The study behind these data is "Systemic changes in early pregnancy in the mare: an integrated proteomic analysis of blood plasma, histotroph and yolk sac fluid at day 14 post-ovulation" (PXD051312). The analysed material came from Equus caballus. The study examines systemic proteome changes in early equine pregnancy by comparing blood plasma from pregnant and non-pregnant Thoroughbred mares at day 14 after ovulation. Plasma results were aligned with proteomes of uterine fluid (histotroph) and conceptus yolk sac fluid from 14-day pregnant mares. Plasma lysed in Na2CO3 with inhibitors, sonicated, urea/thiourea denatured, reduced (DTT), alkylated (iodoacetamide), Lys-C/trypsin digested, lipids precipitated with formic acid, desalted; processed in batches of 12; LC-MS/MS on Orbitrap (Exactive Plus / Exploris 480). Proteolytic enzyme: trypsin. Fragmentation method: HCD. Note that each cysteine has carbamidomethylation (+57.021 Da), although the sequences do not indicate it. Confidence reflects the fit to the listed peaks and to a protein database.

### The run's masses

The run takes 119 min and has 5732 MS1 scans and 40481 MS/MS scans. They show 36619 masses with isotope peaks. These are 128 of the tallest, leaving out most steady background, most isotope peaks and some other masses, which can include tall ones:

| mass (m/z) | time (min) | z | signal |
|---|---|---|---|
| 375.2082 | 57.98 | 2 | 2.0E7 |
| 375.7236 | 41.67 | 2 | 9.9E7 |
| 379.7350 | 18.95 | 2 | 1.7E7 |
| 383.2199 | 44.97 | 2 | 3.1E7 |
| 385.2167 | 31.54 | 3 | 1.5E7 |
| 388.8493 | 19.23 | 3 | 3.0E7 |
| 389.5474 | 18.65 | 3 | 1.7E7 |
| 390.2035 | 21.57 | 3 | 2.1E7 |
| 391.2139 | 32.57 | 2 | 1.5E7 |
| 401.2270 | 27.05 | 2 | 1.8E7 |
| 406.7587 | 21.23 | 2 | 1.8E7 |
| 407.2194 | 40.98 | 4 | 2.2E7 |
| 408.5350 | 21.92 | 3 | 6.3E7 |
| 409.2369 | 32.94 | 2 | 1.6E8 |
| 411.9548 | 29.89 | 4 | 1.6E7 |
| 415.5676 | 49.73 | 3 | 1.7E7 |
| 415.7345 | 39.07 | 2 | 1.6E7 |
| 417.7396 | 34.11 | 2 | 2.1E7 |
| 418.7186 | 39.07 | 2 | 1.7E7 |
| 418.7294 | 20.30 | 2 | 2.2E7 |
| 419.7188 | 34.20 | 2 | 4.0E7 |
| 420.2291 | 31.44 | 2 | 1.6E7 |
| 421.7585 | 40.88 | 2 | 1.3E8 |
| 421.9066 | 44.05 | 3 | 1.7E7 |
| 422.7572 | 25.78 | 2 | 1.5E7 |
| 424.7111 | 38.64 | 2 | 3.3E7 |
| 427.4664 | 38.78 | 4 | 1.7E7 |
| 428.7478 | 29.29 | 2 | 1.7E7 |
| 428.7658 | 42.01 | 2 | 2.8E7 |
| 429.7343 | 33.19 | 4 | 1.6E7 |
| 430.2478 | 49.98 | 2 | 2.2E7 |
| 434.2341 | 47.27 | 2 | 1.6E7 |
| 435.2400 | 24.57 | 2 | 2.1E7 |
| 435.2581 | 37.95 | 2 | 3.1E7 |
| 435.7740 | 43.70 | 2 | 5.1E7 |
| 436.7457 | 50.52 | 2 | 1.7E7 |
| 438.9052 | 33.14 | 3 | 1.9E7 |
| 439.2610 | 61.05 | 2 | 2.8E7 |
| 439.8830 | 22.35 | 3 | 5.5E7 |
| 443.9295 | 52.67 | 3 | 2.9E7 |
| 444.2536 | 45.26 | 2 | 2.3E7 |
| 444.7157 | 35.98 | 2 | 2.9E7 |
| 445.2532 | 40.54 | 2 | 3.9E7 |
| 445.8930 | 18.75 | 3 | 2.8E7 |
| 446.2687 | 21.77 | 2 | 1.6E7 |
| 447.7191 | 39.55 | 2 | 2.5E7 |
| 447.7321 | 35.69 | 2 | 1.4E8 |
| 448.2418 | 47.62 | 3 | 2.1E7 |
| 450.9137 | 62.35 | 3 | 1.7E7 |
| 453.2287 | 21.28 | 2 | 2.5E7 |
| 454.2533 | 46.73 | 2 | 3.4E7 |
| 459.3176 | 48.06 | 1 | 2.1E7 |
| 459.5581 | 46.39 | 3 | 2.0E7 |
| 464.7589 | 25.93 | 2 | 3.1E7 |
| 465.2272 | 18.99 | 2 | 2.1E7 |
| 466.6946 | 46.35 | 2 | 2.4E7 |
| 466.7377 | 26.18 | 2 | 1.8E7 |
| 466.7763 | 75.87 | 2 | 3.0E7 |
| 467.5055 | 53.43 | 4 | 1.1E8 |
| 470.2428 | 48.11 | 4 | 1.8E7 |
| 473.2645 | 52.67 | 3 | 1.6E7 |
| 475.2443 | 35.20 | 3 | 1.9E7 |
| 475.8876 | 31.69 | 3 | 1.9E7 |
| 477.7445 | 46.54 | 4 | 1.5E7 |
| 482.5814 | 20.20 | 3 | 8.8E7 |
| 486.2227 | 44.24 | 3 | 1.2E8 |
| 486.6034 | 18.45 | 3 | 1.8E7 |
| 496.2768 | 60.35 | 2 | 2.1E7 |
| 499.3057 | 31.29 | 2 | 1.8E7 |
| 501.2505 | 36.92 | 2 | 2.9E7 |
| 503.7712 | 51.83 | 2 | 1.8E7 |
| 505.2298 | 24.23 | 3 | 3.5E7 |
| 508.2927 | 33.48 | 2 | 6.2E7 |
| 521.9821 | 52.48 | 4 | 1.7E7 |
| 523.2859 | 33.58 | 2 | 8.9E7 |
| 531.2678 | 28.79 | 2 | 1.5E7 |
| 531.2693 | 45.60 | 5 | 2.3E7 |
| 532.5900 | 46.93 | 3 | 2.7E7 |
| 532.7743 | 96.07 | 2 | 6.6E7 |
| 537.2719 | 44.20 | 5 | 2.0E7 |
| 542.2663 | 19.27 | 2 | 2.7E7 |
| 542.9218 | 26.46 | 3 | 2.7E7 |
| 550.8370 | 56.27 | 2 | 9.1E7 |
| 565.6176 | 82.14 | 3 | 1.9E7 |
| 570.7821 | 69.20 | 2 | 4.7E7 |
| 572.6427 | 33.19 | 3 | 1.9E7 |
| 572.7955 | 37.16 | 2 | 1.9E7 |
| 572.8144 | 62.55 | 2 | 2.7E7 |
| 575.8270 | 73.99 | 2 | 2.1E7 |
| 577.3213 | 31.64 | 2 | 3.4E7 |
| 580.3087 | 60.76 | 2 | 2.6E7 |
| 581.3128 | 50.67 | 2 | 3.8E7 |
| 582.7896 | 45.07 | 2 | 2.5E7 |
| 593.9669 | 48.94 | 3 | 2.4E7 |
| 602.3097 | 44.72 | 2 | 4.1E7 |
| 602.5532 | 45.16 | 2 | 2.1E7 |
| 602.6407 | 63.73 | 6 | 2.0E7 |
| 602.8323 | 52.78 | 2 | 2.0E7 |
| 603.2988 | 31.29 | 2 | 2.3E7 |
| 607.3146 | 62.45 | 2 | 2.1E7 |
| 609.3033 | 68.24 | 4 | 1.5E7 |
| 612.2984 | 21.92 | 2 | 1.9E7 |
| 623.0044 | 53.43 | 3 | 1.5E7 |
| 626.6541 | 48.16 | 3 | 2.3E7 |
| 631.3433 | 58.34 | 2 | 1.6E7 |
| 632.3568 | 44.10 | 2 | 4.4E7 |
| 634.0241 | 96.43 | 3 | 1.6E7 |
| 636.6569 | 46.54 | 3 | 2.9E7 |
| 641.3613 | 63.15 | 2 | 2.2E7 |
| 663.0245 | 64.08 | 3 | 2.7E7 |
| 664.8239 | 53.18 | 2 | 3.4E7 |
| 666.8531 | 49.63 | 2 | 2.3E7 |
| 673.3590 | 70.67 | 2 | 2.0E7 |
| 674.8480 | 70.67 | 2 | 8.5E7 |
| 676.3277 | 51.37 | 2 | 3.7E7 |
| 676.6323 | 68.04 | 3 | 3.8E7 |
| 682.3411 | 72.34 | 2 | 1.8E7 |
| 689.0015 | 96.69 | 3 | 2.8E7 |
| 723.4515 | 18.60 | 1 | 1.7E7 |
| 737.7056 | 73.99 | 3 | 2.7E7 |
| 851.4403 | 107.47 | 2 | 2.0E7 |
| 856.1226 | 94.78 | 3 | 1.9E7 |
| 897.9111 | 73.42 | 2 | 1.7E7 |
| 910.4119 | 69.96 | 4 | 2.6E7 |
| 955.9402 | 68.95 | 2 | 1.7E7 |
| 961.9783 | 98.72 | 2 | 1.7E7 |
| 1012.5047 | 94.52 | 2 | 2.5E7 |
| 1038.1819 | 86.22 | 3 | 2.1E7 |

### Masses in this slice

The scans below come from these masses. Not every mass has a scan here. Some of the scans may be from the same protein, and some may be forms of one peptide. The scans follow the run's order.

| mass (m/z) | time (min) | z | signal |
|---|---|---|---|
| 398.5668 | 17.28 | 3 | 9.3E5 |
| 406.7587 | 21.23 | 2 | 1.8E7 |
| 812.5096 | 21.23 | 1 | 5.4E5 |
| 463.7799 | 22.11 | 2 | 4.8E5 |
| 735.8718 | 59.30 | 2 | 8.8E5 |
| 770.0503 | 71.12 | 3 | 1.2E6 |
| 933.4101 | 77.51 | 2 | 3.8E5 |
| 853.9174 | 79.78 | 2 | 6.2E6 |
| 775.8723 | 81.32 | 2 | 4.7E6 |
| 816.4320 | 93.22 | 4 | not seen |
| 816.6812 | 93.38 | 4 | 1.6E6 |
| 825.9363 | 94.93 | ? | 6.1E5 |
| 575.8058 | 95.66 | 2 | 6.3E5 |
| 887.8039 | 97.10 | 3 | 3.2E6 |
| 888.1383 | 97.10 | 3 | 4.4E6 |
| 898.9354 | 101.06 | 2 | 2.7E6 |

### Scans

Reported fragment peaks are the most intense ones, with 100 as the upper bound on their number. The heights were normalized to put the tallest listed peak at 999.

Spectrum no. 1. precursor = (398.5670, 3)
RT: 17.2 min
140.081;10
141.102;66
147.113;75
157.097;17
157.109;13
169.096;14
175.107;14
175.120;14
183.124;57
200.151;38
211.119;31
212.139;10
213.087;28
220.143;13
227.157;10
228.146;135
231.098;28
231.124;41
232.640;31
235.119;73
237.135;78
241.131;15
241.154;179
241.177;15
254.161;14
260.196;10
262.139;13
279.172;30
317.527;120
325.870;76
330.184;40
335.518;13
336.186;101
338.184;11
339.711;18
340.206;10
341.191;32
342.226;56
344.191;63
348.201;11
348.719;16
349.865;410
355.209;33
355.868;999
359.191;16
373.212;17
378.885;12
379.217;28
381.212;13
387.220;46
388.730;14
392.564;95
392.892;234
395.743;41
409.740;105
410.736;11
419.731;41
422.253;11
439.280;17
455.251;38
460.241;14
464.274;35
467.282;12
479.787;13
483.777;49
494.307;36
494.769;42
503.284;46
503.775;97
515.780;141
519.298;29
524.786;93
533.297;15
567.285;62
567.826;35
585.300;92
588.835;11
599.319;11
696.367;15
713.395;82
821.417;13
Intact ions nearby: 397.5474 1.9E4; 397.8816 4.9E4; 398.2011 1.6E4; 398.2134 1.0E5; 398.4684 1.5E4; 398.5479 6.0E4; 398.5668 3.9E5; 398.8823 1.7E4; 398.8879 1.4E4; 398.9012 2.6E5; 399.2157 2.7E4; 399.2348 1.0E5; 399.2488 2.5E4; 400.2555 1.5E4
Peak identities: none
Match: no peptide assigned

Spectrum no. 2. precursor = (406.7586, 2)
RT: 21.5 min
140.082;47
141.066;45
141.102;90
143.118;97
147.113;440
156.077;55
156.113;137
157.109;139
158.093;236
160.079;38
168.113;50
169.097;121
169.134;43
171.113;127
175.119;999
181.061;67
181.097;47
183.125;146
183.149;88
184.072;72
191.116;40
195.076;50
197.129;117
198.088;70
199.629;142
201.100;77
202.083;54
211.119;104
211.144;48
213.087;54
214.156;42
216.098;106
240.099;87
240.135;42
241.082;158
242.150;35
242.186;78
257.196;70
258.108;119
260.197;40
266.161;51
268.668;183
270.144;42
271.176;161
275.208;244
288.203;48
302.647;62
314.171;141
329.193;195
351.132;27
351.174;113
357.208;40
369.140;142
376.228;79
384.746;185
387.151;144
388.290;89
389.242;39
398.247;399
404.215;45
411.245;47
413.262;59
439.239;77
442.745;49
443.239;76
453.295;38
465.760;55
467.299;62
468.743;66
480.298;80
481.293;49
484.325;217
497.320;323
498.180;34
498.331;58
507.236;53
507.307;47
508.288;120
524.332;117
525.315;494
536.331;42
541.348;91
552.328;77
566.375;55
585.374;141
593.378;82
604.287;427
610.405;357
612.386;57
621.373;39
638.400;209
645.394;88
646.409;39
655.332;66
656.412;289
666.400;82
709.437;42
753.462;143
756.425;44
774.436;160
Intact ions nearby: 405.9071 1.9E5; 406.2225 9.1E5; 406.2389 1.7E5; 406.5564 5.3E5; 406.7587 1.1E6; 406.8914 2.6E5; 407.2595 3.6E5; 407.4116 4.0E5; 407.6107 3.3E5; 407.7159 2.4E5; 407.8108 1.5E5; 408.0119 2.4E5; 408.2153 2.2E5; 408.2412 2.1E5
Peak identities: y1 at 175.12; y2 at 288.20; y4 at 484.33; y5 at 585.37; y6 at 656.41; b3 at 329.19; b5 at 525.32; b6 at 638.40; y1-H2O at 157.11; y1-NH3 at 158.09; y2-NH3 at 271.18; y4-NH3 at 467.30; b2-NH3 at 211.12; b5-H2O at 507.31; b5-NH3 at 508.29; b6-NH3 at 621.37; a5 at 497.32; a6 at 610.41; precursor-NH3++ at 398.25; internal-ATP at 270.14
Match: RATPVLR (confident, 98%)
Protein: Tartrate-resistant acid phosphatase type 5 (ACP5, F6WFF6)

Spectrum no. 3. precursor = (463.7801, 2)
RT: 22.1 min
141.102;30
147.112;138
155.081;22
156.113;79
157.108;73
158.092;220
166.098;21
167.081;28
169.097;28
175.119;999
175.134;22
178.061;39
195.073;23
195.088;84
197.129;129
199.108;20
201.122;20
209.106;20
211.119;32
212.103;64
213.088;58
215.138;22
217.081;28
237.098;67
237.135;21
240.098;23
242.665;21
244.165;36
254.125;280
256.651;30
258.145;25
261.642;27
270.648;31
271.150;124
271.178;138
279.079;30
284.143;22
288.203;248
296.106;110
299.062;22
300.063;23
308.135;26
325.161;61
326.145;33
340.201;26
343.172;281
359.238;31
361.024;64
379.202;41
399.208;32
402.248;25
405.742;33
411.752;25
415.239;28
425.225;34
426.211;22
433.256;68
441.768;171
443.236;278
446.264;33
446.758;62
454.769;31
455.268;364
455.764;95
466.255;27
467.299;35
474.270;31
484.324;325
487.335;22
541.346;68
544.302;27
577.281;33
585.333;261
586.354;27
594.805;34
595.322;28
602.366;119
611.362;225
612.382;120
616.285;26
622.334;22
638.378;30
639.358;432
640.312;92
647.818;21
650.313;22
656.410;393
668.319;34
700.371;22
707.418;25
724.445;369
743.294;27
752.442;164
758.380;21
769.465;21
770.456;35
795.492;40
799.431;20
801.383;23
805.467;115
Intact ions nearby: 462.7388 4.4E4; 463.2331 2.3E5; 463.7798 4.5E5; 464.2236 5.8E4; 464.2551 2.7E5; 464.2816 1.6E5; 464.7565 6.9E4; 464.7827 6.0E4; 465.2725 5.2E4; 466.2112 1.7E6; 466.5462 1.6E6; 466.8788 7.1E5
Against scan 2, the neutral mass is about 114.04 Da heavier. Shared peaks include scan 2's y1, y2, y4 and y6. Shifted by that mass: scan 2's b3 to 443.24 (b4 here), b5 to 639.36 (b6 here), b6 to 752.44 (b7 here).
Peak identities: y1 at 175.12; y2 at 288.20; y4 at 484.32; y4++ at 242.67; y6 at 656.41; b2 at 271.15; b4 at 443.24; b5++ at 270.65; b6 at 639.36; b7 at 752.44; y1-H2O at 157.11; y1-NH3 at 158.09; y2-NH3 at 271.18; y4-NH3 at 467.30; b2-NH3 at 254.13; b3-NH3 at 325.16; b4-H2O at 425.23; b4-NH3 at 426.21; b5-H2O++ at 261.64; b6-NH3 at 622.33; a4 at 415.24; a6 at 611.36; a7 at 724.45; precursor-H2O++ at 454.77; precursor-NH3++ at 455.27; internal-PV at 197.13; internal-TP at 199.11
Match: NRATPVLR (probable, 95%)
Protein: Tartrate-resistant acid phosphatase type 5 (ACP5, F6WFF6)

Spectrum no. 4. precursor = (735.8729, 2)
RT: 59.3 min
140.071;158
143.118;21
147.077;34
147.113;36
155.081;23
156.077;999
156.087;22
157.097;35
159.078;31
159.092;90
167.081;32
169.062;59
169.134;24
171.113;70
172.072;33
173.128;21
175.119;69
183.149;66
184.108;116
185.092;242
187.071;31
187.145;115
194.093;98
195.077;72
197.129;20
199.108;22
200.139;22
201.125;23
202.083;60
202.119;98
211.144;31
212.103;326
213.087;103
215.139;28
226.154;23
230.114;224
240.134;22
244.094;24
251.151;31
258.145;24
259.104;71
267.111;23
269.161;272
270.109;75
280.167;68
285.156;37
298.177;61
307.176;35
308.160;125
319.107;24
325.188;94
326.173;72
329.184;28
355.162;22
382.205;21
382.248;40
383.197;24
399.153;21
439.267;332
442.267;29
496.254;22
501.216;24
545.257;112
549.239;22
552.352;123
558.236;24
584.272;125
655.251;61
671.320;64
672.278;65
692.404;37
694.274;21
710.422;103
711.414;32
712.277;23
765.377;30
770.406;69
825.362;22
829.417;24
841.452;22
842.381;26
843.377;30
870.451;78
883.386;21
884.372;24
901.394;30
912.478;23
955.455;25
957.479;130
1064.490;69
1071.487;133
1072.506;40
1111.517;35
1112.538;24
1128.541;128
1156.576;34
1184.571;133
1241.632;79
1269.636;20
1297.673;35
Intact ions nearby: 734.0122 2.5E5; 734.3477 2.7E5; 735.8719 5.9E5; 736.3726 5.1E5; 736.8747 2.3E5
Peak identities: y1 at 156.08; y2 at 269.16; y3 at 382.25; y4 at 439.27; y5 at 552.35; y7 at 710.42; y8 at 870.45; y9 at 957.48; y11 at 1128.54; y12 at 1241.63; b2 at 230.11; y2-H2O at 251.15; y7-H2O at 692.40; y11-NH3 at 1111.52; b2-H2O at 212.10; b2-NH3 at 213.09; b3-H2O at 325.19; b3-NH3 at 326.17; b4-H2O at 382.21; b4-NH3 at 383.20; b5-H2O at 496.25; b6-NH3 at 584.27; b11-H2O at 1071.49; b12-H2O at 1184.57; a2 at 202.12; internal-IG-CO at 143.12; internal-GT at 159.08; internal-IG at 171.11; internal-GN at 172.07; internal-TI-CO at 187.15; internal-TI-H2O at 197.13; internal-NS at 202.08; internal-TI at 215.14; internal-GNS at 259.10; internal-IGN at 285.16; internal-CGT at 319.11; internal-GTIG at 329.18
Match: QTIGNSCGTIGLIH (confident, 99%)
Protein: Ubiquitin carboxyl-terminal hydrolase isozyme L1 (UCHL1, Q9GM50)

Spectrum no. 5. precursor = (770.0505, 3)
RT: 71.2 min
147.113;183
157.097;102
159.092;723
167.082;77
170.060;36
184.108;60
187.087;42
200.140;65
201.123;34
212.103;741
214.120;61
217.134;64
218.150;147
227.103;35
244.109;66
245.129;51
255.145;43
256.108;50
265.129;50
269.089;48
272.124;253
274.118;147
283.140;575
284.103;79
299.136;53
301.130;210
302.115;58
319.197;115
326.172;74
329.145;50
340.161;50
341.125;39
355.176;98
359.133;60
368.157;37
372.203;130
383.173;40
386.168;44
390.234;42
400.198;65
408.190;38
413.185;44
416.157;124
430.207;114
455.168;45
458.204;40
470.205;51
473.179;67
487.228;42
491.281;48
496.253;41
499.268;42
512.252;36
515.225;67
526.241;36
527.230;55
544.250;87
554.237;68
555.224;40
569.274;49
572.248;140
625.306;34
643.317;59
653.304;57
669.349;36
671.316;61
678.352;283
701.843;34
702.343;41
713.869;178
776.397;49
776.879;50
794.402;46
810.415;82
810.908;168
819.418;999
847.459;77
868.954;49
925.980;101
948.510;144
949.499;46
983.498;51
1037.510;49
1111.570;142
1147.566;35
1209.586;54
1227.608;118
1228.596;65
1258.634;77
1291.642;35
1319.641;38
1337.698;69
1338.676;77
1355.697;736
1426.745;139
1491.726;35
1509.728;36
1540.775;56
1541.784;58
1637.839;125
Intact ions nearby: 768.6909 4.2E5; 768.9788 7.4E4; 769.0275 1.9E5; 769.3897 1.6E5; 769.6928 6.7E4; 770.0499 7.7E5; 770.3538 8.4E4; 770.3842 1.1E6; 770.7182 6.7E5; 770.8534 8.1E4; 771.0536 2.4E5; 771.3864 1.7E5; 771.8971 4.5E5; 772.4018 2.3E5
Peak identities: y1 at 147.11; y2 at 218.15; y3 at 319.20; y4 at 390.23; y5 at 491.28; y8 at 847.46; y9 at 948.51; y10 at 1111.57; y11 at 1258.63; y12 at 1355.70; y12++ at 678.35; y13 at 1426.75; y13++ at 713.87; y14 at 1540.78; y15 at 1637.84; y15++ at 819.42; y16++ at 868.95; y18++ at 925.98; b2 at 157.10; b3 at 272.12; b4 at 458.20; b5 at 515.23; b6 at 572.25; b7 at 671.32; y2-H2O at 200.14; y2-NH3 at 201.12; y12-NH3 at 1338.68; y12-H2O++ at 669.35; y15-H2O++ at 810.42; y15-NH3++ at 810.91; b6-H2O at 554.24; b7-H2O at 653.30; a4 at 430.21; a5 at 487.23; a6 at 544.25; a7 at 643.32; internal-PN-CO at 184.11; internal-PN at 212.10; internal-GGV at 214.12; internal-PF-CO at 217.13; internal-WG at 244.11; internal-PF at 245.13; internal-DW-CO at 274.12; internal-PNA at 283.14; internal-WGG at 301.13; internal-DW at 302.12; internal-GDW at 359.13; internal-WGGV at 400.20; internal-PFY at 408.19; internal-GDWG at 416.16; imm(W) at 159.09; y14 isotope at 1541.78
Match: VGDWGGVPNAPFYTARETATAK (confident, 99%)
Protein: Tartrate-resistant acid phosphatase type 5 (ACP5, F6WFF6)

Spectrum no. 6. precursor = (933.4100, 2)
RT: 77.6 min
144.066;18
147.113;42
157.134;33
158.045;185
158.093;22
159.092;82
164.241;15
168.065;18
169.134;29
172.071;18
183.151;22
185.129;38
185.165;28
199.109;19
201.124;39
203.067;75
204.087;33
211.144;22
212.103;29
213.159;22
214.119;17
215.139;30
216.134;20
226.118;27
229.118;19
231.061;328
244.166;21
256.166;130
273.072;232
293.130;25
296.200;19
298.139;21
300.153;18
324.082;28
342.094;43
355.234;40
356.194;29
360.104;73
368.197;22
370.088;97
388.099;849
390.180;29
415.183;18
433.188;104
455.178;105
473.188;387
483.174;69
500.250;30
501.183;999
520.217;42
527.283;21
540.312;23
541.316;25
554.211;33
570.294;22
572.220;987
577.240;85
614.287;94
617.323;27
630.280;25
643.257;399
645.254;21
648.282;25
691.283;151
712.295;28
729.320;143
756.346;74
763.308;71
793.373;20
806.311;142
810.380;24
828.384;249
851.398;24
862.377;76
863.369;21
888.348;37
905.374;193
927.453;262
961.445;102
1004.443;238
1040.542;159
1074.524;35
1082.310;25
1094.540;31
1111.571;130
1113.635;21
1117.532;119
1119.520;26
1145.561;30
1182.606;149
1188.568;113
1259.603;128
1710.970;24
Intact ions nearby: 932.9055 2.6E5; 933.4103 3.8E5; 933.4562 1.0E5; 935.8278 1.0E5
Peak identities: none
Match: no reliable match

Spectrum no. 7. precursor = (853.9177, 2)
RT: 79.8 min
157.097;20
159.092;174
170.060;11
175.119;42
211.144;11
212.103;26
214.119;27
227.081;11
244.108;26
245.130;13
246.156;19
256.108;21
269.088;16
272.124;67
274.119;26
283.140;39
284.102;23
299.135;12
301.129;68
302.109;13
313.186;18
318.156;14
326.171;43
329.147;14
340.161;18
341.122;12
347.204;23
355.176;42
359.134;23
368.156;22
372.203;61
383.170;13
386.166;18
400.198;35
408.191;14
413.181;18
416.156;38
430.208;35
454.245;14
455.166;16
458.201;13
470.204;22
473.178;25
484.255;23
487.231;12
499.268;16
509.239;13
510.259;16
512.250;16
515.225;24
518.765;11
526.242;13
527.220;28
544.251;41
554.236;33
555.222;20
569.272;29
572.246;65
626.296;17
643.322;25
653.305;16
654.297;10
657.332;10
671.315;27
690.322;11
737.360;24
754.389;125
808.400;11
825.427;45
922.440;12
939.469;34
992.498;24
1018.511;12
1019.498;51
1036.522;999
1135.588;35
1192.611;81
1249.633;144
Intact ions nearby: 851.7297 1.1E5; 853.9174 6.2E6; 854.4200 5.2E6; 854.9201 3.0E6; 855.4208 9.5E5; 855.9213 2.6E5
Against scan 5, this peptide measures about 601.31 Da lighter. Shared peaks include scan 5's b2, b3, b4, b5, b6 and b7. Shifted by that mass: that scan's y8 to 246.16 (y2 here), y9 to 347.20 (y3 here), y11 to 657.33 (y5 here), y12 to 754.39 (y6 here), y13 to 825.43 (y7 here).
Peak identities: y1 at 175.12; y2 at 246.16; y3 at 347.20; y5 at 657.33; y6 at 754.39; y7 at 825.43; y8 at 939.47; y9 at 1036.52; y9++ at 518.77; y10 at 1135.59; y11 at 1192.61; y12 at 1249.63; b2 at 157.10; b3 at 272.12; b4 at 458.20; b5 at 515.23; b6 at 572.25; b7 at 671.32; y6-NH3 at 737.36; y7-NH3 at 808.40; y8-NH3 at 922.44; y9-H2O at 1018.51; y9-NH3 at 1019.50; b6-H2O at 554.24; b7-H2O at 653.31; a4 at 430.21; a5 at 487.23; a6 at 544.25; a7 at 643.32; internal-PN at 212.10; internal-GGV at 214.12; internal-WG at 244.11; internal-PF at 245.13; internal-PNA at 283.14; internal-WGG at 301.13; internal-GDW at 359.13; internal-WGGV at 400.20; internal-PFY at 408.19; internal-GDWG at 416.16; internal-PFYT at 509.24; internal-PNAPFY at 690.32; imm(W) at 159.09
Match: VGDWGGVPNAPFYTAR (confident, 99%)
Protein: Tartrate-resistant acid phosphatase type 5 (ACP5, F6WFF6)

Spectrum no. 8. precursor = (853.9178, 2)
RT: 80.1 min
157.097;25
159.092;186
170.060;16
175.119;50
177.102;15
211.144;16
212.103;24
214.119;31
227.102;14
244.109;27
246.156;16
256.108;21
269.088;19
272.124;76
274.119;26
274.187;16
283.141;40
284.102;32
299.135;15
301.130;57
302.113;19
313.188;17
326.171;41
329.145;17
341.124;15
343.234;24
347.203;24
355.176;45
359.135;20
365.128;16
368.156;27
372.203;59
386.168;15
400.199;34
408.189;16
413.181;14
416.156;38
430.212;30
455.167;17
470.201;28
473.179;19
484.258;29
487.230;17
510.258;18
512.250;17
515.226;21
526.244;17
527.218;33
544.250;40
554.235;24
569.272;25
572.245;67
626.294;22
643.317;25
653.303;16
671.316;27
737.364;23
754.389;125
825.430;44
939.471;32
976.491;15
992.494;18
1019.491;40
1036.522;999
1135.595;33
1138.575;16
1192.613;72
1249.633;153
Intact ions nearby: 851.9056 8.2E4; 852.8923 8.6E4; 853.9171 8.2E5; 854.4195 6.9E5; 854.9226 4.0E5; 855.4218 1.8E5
Same precursor as scan 7 and at about the same time. The peaks in common include that scan's y3, y6, y7, y8, y9, y10, y11 and y12.
Peak identities: y1 at 175.12; y2 at 246.16; y3 at 347.20; y6 at 754.39; y7 at 825.43; y8 at 939.47; y9 at 1036.52; y10 at 1135.60; y11 at 1192.61; y12 at 1249.63; b2 at 157.10; b3 at 272.12; b5 at 515.23; b6 at 572.25; b7 at 671.32; y6-NH3 at 737.36; y9-NH3 at 1019.49; b6-H2O at 554.24; b7-H2O at 653.30; a5 at 487.23; a6 at 544.25; a7 at 643.32; internal-PN at 212.10; internal-GGV at 214.12; internal-WG at 244.11; internal-DW-CO at 274.12; internal-PNA at 283.14; internal-WGG at 301.13; internal-DW at 302.11; internal-GDW at 359.14; internal-WGGV at 400.20; internal-PFY at 408.19; internal-GDWG at 416.16; internal-NAPF at 430.21; imm(W) at 159.09
Match: VGDWGGVPNAPFYTAR (confident, 99%)
Protein: Tartrate-resistant acid phosphatase type 5 (ACP5, F6WFF6)

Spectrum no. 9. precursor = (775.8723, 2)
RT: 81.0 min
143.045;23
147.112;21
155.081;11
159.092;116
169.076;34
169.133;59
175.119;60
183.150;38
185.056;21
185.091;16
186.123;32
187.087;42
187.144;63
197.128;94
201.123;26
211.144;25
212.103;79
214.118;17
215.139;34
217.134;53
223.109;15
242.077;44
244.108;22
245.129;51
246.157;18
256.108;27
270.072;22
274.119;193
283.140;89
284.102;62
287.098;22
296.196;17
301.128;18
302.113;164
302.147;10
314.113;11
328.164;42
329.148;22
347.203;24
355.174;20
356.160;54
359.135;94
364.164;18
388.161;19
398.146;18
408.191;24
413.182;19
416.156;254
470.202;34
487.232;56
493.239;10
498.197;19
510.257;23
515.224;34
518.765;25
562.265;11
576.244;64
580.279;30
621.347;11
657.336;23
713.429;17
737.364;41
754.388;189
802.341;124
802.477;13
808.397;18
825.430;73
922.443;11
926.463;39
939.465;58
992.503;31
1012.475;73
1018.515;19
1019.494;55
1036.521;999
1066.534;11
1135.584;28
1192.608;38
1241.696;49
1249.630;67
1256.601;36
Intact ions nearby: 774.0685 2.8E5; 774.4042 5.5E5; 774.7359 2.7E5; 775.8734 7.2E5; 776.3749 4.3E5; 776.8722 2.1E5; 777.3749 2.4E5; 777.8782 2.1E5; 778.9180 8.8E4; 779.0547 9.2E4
Compared with scan 7, this peptide measures about 156.09 Da lighter. Recurring here: that scan's y6, y7, y8, y9, y9++, y10, y11 and y12. Shifted by that mass: that scan's b4 to 302.11 (b2 here), b5 to 359.14 (b3 here), b6 to 416.16 (b4 here), b7 to 515.22 (b5 here).
Peak identities: y1 at 175.12; y2 at 246.16; y3 at 347.20; y5 at 657.34; y6 at 754.39; y7 at 825.43; y8 at 939.47; y9 at 1036.52; y9++ at 518.77; y10 at 1135.58; y11 at 1192.61; y12 at 1249.63; b2 at 302.11; b3 at 359.14; b4 at 416.16; b5 at 515.22; y4-NH3 at 493.24; y6-NH3 at 737.36; y7-NH3 at 808.40; y8-NH3 at 922.44; y9-H2O at 1018.52; y9-NH3 at 1019.49; b2-H2O at 284.10; b4-H2O at 398.15; a2 at 274.12; a4 at 388.16; a5 at 487.23; internal-VP-CO at 169.13; internal-VP at 197.13; internal-PN at 212.10; internal-GGV at 214.12; internal-PF-CO at 217.13; internal-WG at 244.11; internal-PF at 245.13; internal-PNA at 283.14; internal-WGG at 301.13; internal-PFY at 408.19; internal-PFYTA at 580.28; imm(W) at 159.09
Match: DWGGVPNAPFYTAR (confident, 99%)
Protein: Tartrate-resistant acid phosphatase type 5 (ACP5, F6WFF6)

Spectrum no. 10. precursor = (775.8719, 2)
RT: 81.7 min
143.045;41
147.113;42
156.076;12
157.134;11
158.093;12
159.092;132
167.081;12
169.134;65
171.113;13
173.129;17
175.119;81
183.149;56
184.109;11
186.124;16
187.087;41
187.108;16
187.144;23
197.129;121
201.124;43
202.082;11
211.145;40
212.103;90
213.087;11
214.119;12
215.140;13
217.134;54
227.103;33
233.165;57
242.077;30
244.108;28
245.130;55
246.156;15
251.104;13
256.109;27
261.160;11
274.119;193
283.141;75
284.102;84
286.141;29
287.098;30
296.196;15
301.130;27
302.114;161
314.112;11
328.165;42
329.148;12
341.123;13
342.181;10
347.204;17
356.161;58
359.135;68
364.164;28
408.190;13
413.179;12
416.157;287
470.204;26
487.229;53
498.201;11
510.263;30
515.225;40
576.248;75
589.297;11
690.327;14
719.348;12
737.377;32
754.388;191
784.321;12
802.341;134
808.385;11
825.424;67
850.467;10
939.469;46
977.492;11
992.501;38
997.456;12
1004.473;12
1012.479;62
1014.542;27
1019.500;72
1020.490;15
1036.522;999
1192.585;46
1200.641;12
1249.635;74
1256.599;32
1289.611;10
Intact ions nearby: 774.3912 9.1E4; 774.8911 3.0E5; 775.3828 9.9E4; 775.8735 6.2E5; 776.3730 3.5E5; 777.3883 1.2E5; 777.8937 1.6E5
Same precursor as scan 9. Shared peaks include that scan's y1, y2, y3, y6, y7, y8, y9 and y12.
Peak identities: y1 at 175.12; y2 at 246.16; y3 at 347.20; y4 at 510.26; y6 at 754.39; y7 at 825.42; y8 at 939.47; y9 at 1036.52; y12 at 1249.64; b2 at 302.11; b3 at 359.14; b4 at 416.16; b5 at 515.23; y1-NH3 at 158.09; y9-NH3 at 1019.50; b2-H2O at 284.10; b3-H2O at 341.12; a2 at 274.12; a5 at 487.23; internal-VP-CO at 169.13; internal-PN-CO at 184.11; internal-VP at 197.13; internal-PN at 212.10; internal-GGV at 214.12; internal-PF-CO at 217.13; internal-WG at 244.11; internal-PF at 245.13; internal-PNA at 283.14; internal-WGG at 301.13; internal-PFY at 408.19; internal-PNAPFY at 690.33; imm(W) at 159.09
Match: DWGGVPNAPFYTAR (confident, 99%)
Protein: Tartrate-resistant acid phosphatase type 5 (ACP5, F6WFF6)

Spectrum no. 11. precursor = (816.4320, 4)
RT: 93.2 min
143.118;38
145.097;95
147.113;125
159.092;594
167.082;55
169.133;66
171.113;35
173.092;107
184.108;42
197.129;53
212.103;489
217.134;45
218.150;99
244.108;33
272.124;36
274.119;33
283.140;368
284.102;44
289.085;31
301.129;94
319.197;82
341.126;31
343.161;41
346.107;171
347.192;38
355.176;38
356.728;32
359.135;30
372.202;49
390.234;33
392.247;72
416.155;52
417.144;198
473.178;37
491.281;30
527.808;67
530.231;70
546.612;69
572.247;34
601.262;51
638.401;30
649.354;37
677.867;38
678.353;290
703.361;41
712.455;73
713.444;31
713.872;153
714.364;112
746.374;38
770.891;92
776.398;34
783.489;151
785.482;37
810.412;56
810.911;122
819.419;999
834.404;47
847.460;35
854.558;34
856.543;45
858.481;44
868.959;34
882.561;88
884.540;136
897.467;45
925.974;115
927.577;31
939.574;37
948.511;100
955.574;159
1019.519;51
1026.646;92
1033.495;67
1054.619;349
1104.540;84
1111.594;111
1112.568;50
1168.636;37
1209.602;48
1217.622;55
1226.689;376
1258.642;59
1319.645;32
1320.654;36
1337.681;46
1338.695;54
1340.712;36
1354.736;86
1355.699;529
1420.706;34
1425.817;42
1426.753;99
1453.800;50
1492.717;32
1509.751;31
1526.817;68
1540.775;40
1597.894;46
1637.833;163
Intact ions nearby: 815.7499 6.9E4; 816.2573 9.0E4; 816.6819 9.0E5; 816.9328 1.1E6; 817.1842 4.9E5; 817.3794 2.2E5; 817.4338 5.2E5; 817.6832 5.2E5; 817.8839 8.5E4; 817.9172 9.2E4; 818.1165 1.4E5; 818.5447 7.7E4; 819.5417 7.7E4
Relative to scan 5, the neutral mass is about 954.57 Da heavier. Shared peaks include scan 5's y12, y12++, y13++, y14, y15, y15++, y16++ and y18++. Shifted by that mass: that scan's b3 to 1226.69 (b12 here), b6 to 1526.82 (b15 here).
Peak identities: y1 at 147.11; y2 at 218.15; y3 at 319.20; y4 at 390.23; y5 at 491.28; y8 at 847.46; y9 at 948.51; y11 at 1258.64; y12 at 1355.70; y12++ at 678.35; y13++ at 713.87; y14 at 1540.78; y14++ at 770.89; y15 at 1637.83; y15++ at 819.42; y15+++ at 546.61; y16++ at 868.96; y17++ at 897.47; y18++ at 925.97; b2 at 173.09; b6 at 638.40; b8 at 884.54; b9 at 955.57; b12 at 1226.69; b15 at 1526.82; y12-H2O at 1337.68; y15-H2O++ at 810.41; y15-NH3++ at 810.91; a2 at 145.10; a8 at 856.54; a9 at 927.58; internal-VA-CO at 143.12; internal-PV-CO at 169.13; internal-VA at 171.11; internal-PN-CO at 184.11; internal-PV at 197.13; internal-PN at 212.10; internal-WG at 244.11; internal-VGD at 272.12; internal-PNA at 283.14; internal-WGG at 301.13; internal-AVGD at 343.16; internal-GDW at 359.14; internal-GDWG at 416.16; internal-PVLRFV at 712.46; imm(W) at 159.09; y12-H2O isotope at 1338.70
Match: ATPVLRFVAVGDWGGVPNAPFYTARETATAK (confident, 99%)
Protein: Tartrate-resistant acid phosphatase type 5 (ACP5, F6WFF6)

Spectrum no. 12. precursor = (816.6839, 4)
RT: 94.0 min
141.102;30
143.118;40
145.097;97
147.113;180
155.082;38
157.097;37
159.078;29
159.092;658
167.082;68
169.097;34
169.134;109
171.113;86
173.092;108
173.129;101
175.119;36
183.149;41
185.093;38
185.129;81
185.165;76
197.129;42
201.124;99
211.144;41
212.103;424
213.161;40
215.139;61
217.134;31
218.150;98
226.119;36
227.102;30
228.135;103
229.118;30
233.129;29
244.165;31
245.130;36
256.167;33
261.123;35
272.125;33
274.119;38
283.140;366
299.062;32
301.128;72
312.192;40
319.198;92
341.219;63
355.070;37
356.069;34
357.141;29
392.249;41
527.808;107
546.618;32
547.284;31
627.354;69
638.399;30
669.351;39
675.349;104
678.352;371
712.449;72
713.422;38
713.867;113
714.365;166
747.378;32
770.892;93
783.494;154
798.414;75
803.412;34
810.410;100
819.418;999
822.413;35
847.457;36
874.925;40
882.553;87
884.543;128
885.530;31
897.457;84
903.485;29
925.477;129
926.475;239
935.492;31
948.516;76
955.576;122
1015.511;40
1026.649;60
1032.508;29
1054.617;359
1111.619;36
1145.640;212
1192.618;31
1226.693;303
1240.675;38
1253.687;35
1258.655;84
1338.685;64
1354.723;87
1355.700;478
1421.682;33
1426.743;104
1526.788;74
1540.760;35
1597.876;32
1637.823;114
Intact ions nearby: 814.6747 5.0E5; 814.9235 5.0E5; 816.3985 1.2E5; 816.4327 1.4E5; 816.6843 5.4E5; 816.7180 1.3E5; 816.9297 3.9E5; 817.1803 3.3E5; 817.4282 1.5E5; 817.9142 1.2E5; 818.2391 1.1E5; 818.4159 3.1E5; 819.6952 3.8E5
Peak identities: y1 at 147.11; y2 at 218.15; y3 at 319.20; y8 at 847.46; y9 at 948.52; y11 at 1258.66; y12 at 1355.70; y12++ at 678.35; y13 at 1426.74; y13++ at 713.87; y14 at 1540.76; y14++ at 770.89; y15 at 1637.82; y15++ at 819.42; y15+++ at 546.62; y17++ at 897.46; b2 at 173.09; b6 at 638.40; b8 at 884.54; b9 at 955.58; b12 at 1226.69; b15 at 1526.79; y2-NH3 at 201.12; y10-H2O++ at 547.28; y12-NH3 at 1338.69; y12-H2O++ at 669.35; y15-H2O++ at 810.41; b2-H2O at 155.08; a2 at 145.10; internal-AP-CO at 141.10; internal-VA-CO at 143.12; internal-VG at 157.10; internal-AP at 169.10; internal-PV-CO at 169.13; internal-VA at 171.11; internal-VL-CO at 185.17; internal-PV at 197.13; internal-PN at 212.10; internal-VL at 213.16; internal-PF-CO at 217.13; internal-AVG at 228.14; internal-PF at 245.13; internal-VGD at 272.13; internal-PNA at 283.14; internal-WGG at 301.13; internal-PVLRFV at 712.45; imm(W) at 159.09; y13++ isotope at 714.37
Match: ATPVLRFVAVGDWGGVPNAPFYTARETATAK at M+1 (confident, 99%)
Protein: Tartrate-resistant acid phosphatase type 5 (ACP5, F6WFF6)

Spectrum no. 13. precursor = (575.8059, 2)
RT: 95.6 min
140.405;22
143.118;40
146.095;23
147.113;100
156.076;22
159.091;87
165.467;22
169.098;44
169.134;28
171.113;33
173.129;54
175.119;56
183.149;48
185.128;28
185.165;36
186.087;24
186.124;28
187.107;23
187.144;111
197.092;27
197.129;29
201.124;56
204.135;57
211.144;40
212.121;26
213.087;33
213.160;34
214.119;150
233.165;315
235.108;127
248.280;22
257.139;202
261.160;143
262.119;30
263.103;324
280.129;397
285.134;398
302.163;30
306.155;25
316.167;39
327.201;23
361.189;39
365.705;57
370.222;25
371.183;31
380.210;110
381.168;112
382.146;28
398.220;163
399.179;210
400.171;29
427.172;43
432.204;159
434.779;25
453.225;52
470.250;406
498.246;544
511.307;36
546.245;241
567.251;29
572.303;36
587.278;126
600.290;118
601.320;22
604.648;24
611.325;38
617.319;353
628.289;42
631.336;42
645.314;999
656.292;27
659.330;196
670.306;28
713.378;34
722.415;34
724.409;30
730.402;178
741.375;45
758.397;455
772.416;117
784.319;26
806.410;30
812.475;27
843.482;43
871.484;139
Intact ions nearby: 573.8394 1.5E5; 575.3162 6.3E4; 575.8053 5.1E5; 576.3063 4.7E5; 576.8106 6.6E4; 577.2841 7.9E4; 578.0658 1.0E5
Peak identities: y2 at 280.13; b2 at 214.12; b3 at 361.19; b4 at 498.25; b5 at 645.31; b6 at 758.40; b7 at 871.48; y2-H2O at 262.12; y2-NH3 at 263.10; b2-NH3 at 197.09; b5-NH3 at 628.29; b6-NH3 at 741.38; a2 at 186.12; a4 at 470.25; a5 at 617.32; a6 at 730.40; a7 at 843.48; internal-HFI at 398.22; internal-NFH at 399.18; internal-FHF at 432.20; internal-NFHF at 546.25
Match: VNFHFILFN (confident, 98%)
Protein: Ubiquitin carboxyl-terminal hydrolase isozyme L1 (UCHL1, Q9GM50)

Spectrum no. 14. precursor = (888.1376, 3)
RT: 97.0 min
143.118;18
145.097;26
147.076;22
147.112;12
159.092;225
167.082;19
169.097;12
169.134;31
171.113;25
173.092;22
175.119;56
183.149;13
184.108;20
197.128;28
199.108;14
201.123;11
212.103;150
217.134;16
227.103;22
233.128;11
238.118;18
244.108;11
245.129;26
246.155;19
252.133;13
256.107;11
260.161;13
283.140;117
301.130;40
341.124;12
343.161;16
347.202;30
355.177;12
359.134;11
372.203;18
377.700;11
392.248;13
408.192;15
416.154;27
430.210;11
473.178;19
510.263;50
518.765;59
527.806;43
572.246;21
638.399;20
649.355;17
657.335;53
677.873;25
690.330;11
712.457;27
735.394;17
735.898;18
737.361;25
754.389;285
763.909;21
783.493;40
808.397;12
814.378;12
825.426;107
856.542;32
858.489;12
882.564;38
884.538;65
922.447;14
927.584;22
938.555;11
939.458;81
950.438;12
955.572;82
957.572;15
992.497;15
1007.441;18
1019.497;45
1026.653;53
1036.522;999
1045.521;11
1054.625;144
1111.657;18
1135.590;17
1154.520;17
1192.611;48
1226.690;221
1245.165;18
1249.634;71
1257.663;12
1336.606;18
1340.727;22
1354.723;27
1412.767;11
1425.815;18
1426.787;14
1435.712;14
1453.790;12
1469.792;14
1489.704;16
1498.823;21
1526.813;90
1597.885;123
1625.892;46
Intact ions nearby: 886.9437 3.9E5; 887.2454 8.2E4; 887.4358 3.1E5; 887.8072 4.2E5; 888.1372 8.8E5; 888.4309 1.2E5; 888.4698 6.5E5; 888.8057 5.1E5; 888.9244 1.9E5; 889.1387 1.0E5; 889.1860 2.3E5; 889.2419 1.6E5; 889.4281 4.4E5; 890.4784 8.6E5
Peak identities: y1 at 175.12; y2 at 246.16; y3 at 347.20; y4 at 510.26; y5 at 657.34; y6 at 754.39; y6++ at 377.70; y7 at 825.43; y9 at 1036.52; y9++ at 518.77; y10 at 1135.59; y11 at 1192.61; y12 at 1249.63; y13 at 1435.71; y23++ at 1245.17; b2 at 173.09; b6 at 638.40; b8 at 884.54; b9 at 955.57; b11 at 1111.66; b12 at 1226.69; b13 at 1412.77; b14 at 1469.79; b14++ at 735.39; b15 at 1526.81; b15++ at 763.91; b16 at 1625.89; y6-NH3 at 737.36; y7-NH3 at 808.40; y8-NH3 at 922.45; y9-NH3 at 1019.50; b3-H2O at 252.13; b9-NH3 at 938.56; a2 at 145.10; a8 at 856.54; a9 at 927.58; a15 at 1498.82; a16 at 1597.89; internal-VA-CO at 143.12; internal-AP at 169.10; internal-PV-CO at 169.13; internal-VA at 171.11; internal-PN-CO at 184.11; internal-PV at 197.13; internal-TP at 199.11; internal-PN at 212.10; internal-PF-CO at 217.13; internal-WG at 244.11; internal-PF at 245.13; internal-PNA at 283.14; internal-WGG at 301.13; internal-AVGD at 343.16; internal-GDW at 359.13; internal-PFY at 408.19; internal-GDWG at 416.15; internal-NAPF at 430.21; internal-PNAPFY at 690.33; imm(W) at 159.09; b14++ isotope at 735.90
Match: ATPVLRFVAVGDWGGVPNAPFYTAR at M+1 (confident, 99%)
Protein: Tartrate-resistant acid phosphatase type 5 (ACP5, F6WFF6)

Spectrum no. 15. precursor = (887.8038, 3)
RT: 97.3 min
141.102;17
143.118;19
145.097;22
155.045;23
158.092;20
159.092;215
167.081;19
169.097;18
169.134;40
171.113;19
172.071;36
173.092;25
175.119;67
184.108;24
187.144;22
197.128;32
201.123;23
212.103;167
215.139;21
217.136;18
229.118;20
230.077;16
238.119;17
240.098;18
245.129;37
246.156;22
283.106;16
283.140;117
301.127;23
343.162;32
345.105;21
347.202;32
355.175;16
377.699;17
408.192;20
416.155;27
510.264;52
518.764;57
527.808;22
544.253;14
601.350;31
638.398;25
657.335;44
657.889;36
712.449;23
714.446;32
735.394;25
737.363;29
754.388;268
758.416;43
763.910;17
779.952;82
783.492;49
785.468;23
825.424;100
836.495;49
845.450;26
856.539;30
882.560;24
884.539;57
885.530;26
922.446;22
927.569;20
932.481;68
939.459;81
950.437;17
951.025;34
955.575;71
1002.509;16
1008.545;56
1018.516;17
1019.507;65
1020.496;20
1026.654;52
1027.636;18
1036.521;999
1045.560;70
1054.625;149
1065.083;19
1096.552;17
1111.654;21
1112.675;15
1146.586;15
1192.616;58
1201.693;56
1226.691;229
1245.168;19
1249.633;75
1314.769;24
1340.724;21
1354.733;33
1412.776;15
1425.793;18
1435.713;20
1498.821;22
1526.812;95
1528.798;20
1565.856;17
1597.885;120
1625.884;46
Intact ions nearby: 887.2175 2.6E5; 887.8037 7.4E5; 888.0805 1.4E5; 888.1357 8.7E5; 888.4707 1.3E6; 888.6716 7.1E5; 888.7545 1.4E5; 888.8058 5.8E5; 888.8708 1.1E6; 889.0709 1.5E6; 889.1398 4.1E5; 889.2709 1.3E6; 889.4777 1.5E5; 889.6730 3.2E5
Against scan 11, this peptide measures about 601.31 Da lighter. The peaks in common include that scan's b2, b6, b8, b9, b12 and b15. Shifted by that mass, divided by the ion's charge: scan 11's y8 to 246.16 (y2 here), y9 to 347.20 (y3 here), y11 to 657.34 (y5 here), y12 to 754.39 (y6 here), y12++ to 377.70 (y6++ here).
Peak identities: y1 at 175.12; y2 at 246.16; y3 at 347.20; y4 at 510.26; y5 at 657.34; y6 at 754.39; y6++ at 377.70; y7 at 825.42; y8 at 939.46; y9 at 1036.52; y9++ at 518.76; y11 at 1192.62; y12 at 1249.63; y13 at 1435.71; y23++ at 1245.17; b2 at 173.09; b6 at 638.40; b7 at 785.47; b8 at 884.54; b9 at 955.58; b11 at 1111.65; b12 at 1226.69; b13 at 1412.78; b14++ at 735.39; b15 at 1526.81; b15++ at 763.91; b16 at 1625.88; y1-NH3 at 158.09; y6-NH3 at 737.36; y8-NH3 at 922.45; y9-H2O at 1018.52; a2 at 145.10; a8 at 856.54; a15 at 1498.82; a16 at 1597.89; internal-AP-CO at 141.10; internal-VA-CO at 143.12; internal-AP at 169.10; internal-PV-CO at 169.13; internal-VA at 171.11; internal-PN-CO at 184.11; internal-PV at 197.13; internal-PN at 212.10; internal-PF at 245.13; internal-PNA at 283.14; internal-WGG at 301.13; internal-AVGD at 343.16; internal-PFY at 408.19; internal-GDWG at 416.16; internal-PVLRFV at 712.45; imm(W) at 159.09
Match: ATPVLRFVAVGDWGGVPNAPFYTAR (confident, 99%)
Protein: Tartrate-resistant acid phosphatase type 5 (ACP5, F6WFF6)

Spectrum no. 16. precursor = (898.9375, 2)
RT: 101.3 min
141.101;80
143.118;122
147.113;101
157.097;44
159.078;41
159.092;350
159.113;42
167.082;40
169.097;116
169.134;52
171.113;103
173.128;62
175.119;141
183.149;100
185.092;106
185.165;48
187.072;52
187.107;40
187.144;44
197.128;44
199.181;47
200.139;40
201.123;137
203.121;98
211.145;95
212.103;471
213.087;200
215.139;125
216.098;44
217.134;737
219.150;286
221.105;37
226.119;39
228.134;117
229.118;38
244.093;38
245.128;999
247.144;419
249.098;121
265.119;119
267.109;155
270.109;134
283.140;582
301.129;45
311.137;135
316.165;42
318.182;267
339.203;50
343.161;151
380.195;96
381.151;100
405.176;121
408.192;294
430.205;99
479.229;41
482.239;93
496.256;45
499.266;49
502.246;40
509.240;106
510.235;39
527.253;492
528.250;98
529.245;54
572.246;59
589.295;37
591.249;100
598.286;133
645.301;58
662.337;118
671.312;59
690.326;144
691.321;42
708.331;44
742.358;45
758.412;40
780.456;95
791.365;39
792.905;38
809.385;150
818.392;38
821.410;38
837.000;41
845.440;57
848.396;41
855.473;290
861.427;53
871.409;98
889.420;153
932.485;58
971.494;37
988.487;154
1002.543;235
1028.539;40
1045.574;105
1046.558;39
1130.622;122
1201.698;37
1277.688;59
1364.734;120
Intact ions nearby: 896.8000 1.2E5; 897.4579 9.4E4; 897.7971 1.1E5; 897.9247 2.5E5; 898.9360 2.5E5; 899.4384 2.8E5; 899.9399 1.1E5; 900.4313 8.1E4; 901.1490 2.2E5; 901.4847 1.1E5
Peak identities: y4 at 527.25; y5 at 598.29; y7 at 809.39; b2 at 247.14; b3 at 318.18; b6 at 589.30; b9 at 889.42; b10 at 988.49; y2-H2O at 265.12; y4-H2O at 509.24; y7-H2O at 791.37; b9-H2O at 871.41; a2 at 219.15; a9 at 861.43; internal-AVG at 228.13; internal-PNA at 283.14; internal-WGG at 301.13; internal-APF at 316.17; internal-AVGD at 343.16; internal-PNAP at 380.20; internal-PFY at 408.19; internal-NAPF at 430.21; internal-APFY at 479.23; internal-PNAPFY at 690.33; imm(W) at 159.09
Match: FVAVGDWGGVPNAPFYT (confident, 99%)
Protein: Tartrate-resistant acid phosphatase type 5 (ACP5, F6WFF6)

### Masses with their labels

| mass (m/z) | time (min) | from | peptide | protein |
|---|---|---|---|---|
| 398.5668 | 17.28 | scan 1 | unknown | - |
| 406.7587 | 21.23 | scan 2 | RATPVLR | ACP5 |
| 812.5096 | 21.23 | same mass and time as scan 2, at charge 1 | RATPVLR | ACP5 |
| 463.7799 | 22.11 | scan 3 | NRATPVLR | ACP5 |
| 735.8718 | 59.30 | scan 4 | QTIGNSCGTIGLIH | UCHL1 |
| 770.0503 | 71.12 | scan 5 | VGDWGGVPNAPFYTARETATAK | ACP5 |
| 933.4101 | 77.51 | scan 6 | unknown | - |
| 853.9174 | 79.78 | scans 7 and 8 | VGDWGGVPNAPFYTAR | ACP5 |
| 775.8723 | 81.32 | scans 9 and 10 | DWGGVPNAPFYTAR | ACP5 |
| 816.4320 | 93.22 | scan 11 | ATPVLRFVAVGDWGGVPNAPFYTARETATAK | ACP5 |
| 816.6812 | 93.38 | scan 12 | ATPVLRFVAVGDWGGVPNAPFYTARETATAK at M+1 | ACP5 |
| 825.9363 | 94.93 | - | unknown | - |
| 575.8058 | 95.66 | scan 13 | VNFHFILFN | UCHL1 |
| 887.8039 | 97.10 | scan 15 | ATPVLRFVAVGDWGGVPNAPFYTAR | ACP5 |
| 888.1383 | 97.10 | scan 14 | ATPVLRFVAVGDWGGVPNAPFYTAR at M+1 | ACP5 |
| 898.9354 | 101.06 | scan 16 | FVAVGDWGGVPNAPFYT | ACP5 |

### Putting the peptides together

- Scans 2, 3, 5, 7, 8, 9, 10, 11, 12, 14, 15 and 16: 8 peptides of Tartrate-resistant acid phosphatase type 5 (ACP5, F6WFF6). These scans cover residues 20-52 of its 335 residues.
- Scans 4 and 13: 2 peptides of Ubiquitin carboxyl-terminal hydrolase isozyme L1 (UCHL1, Q9GM50). These scans cover residues 84-97 and 158-166 of its 223 residues.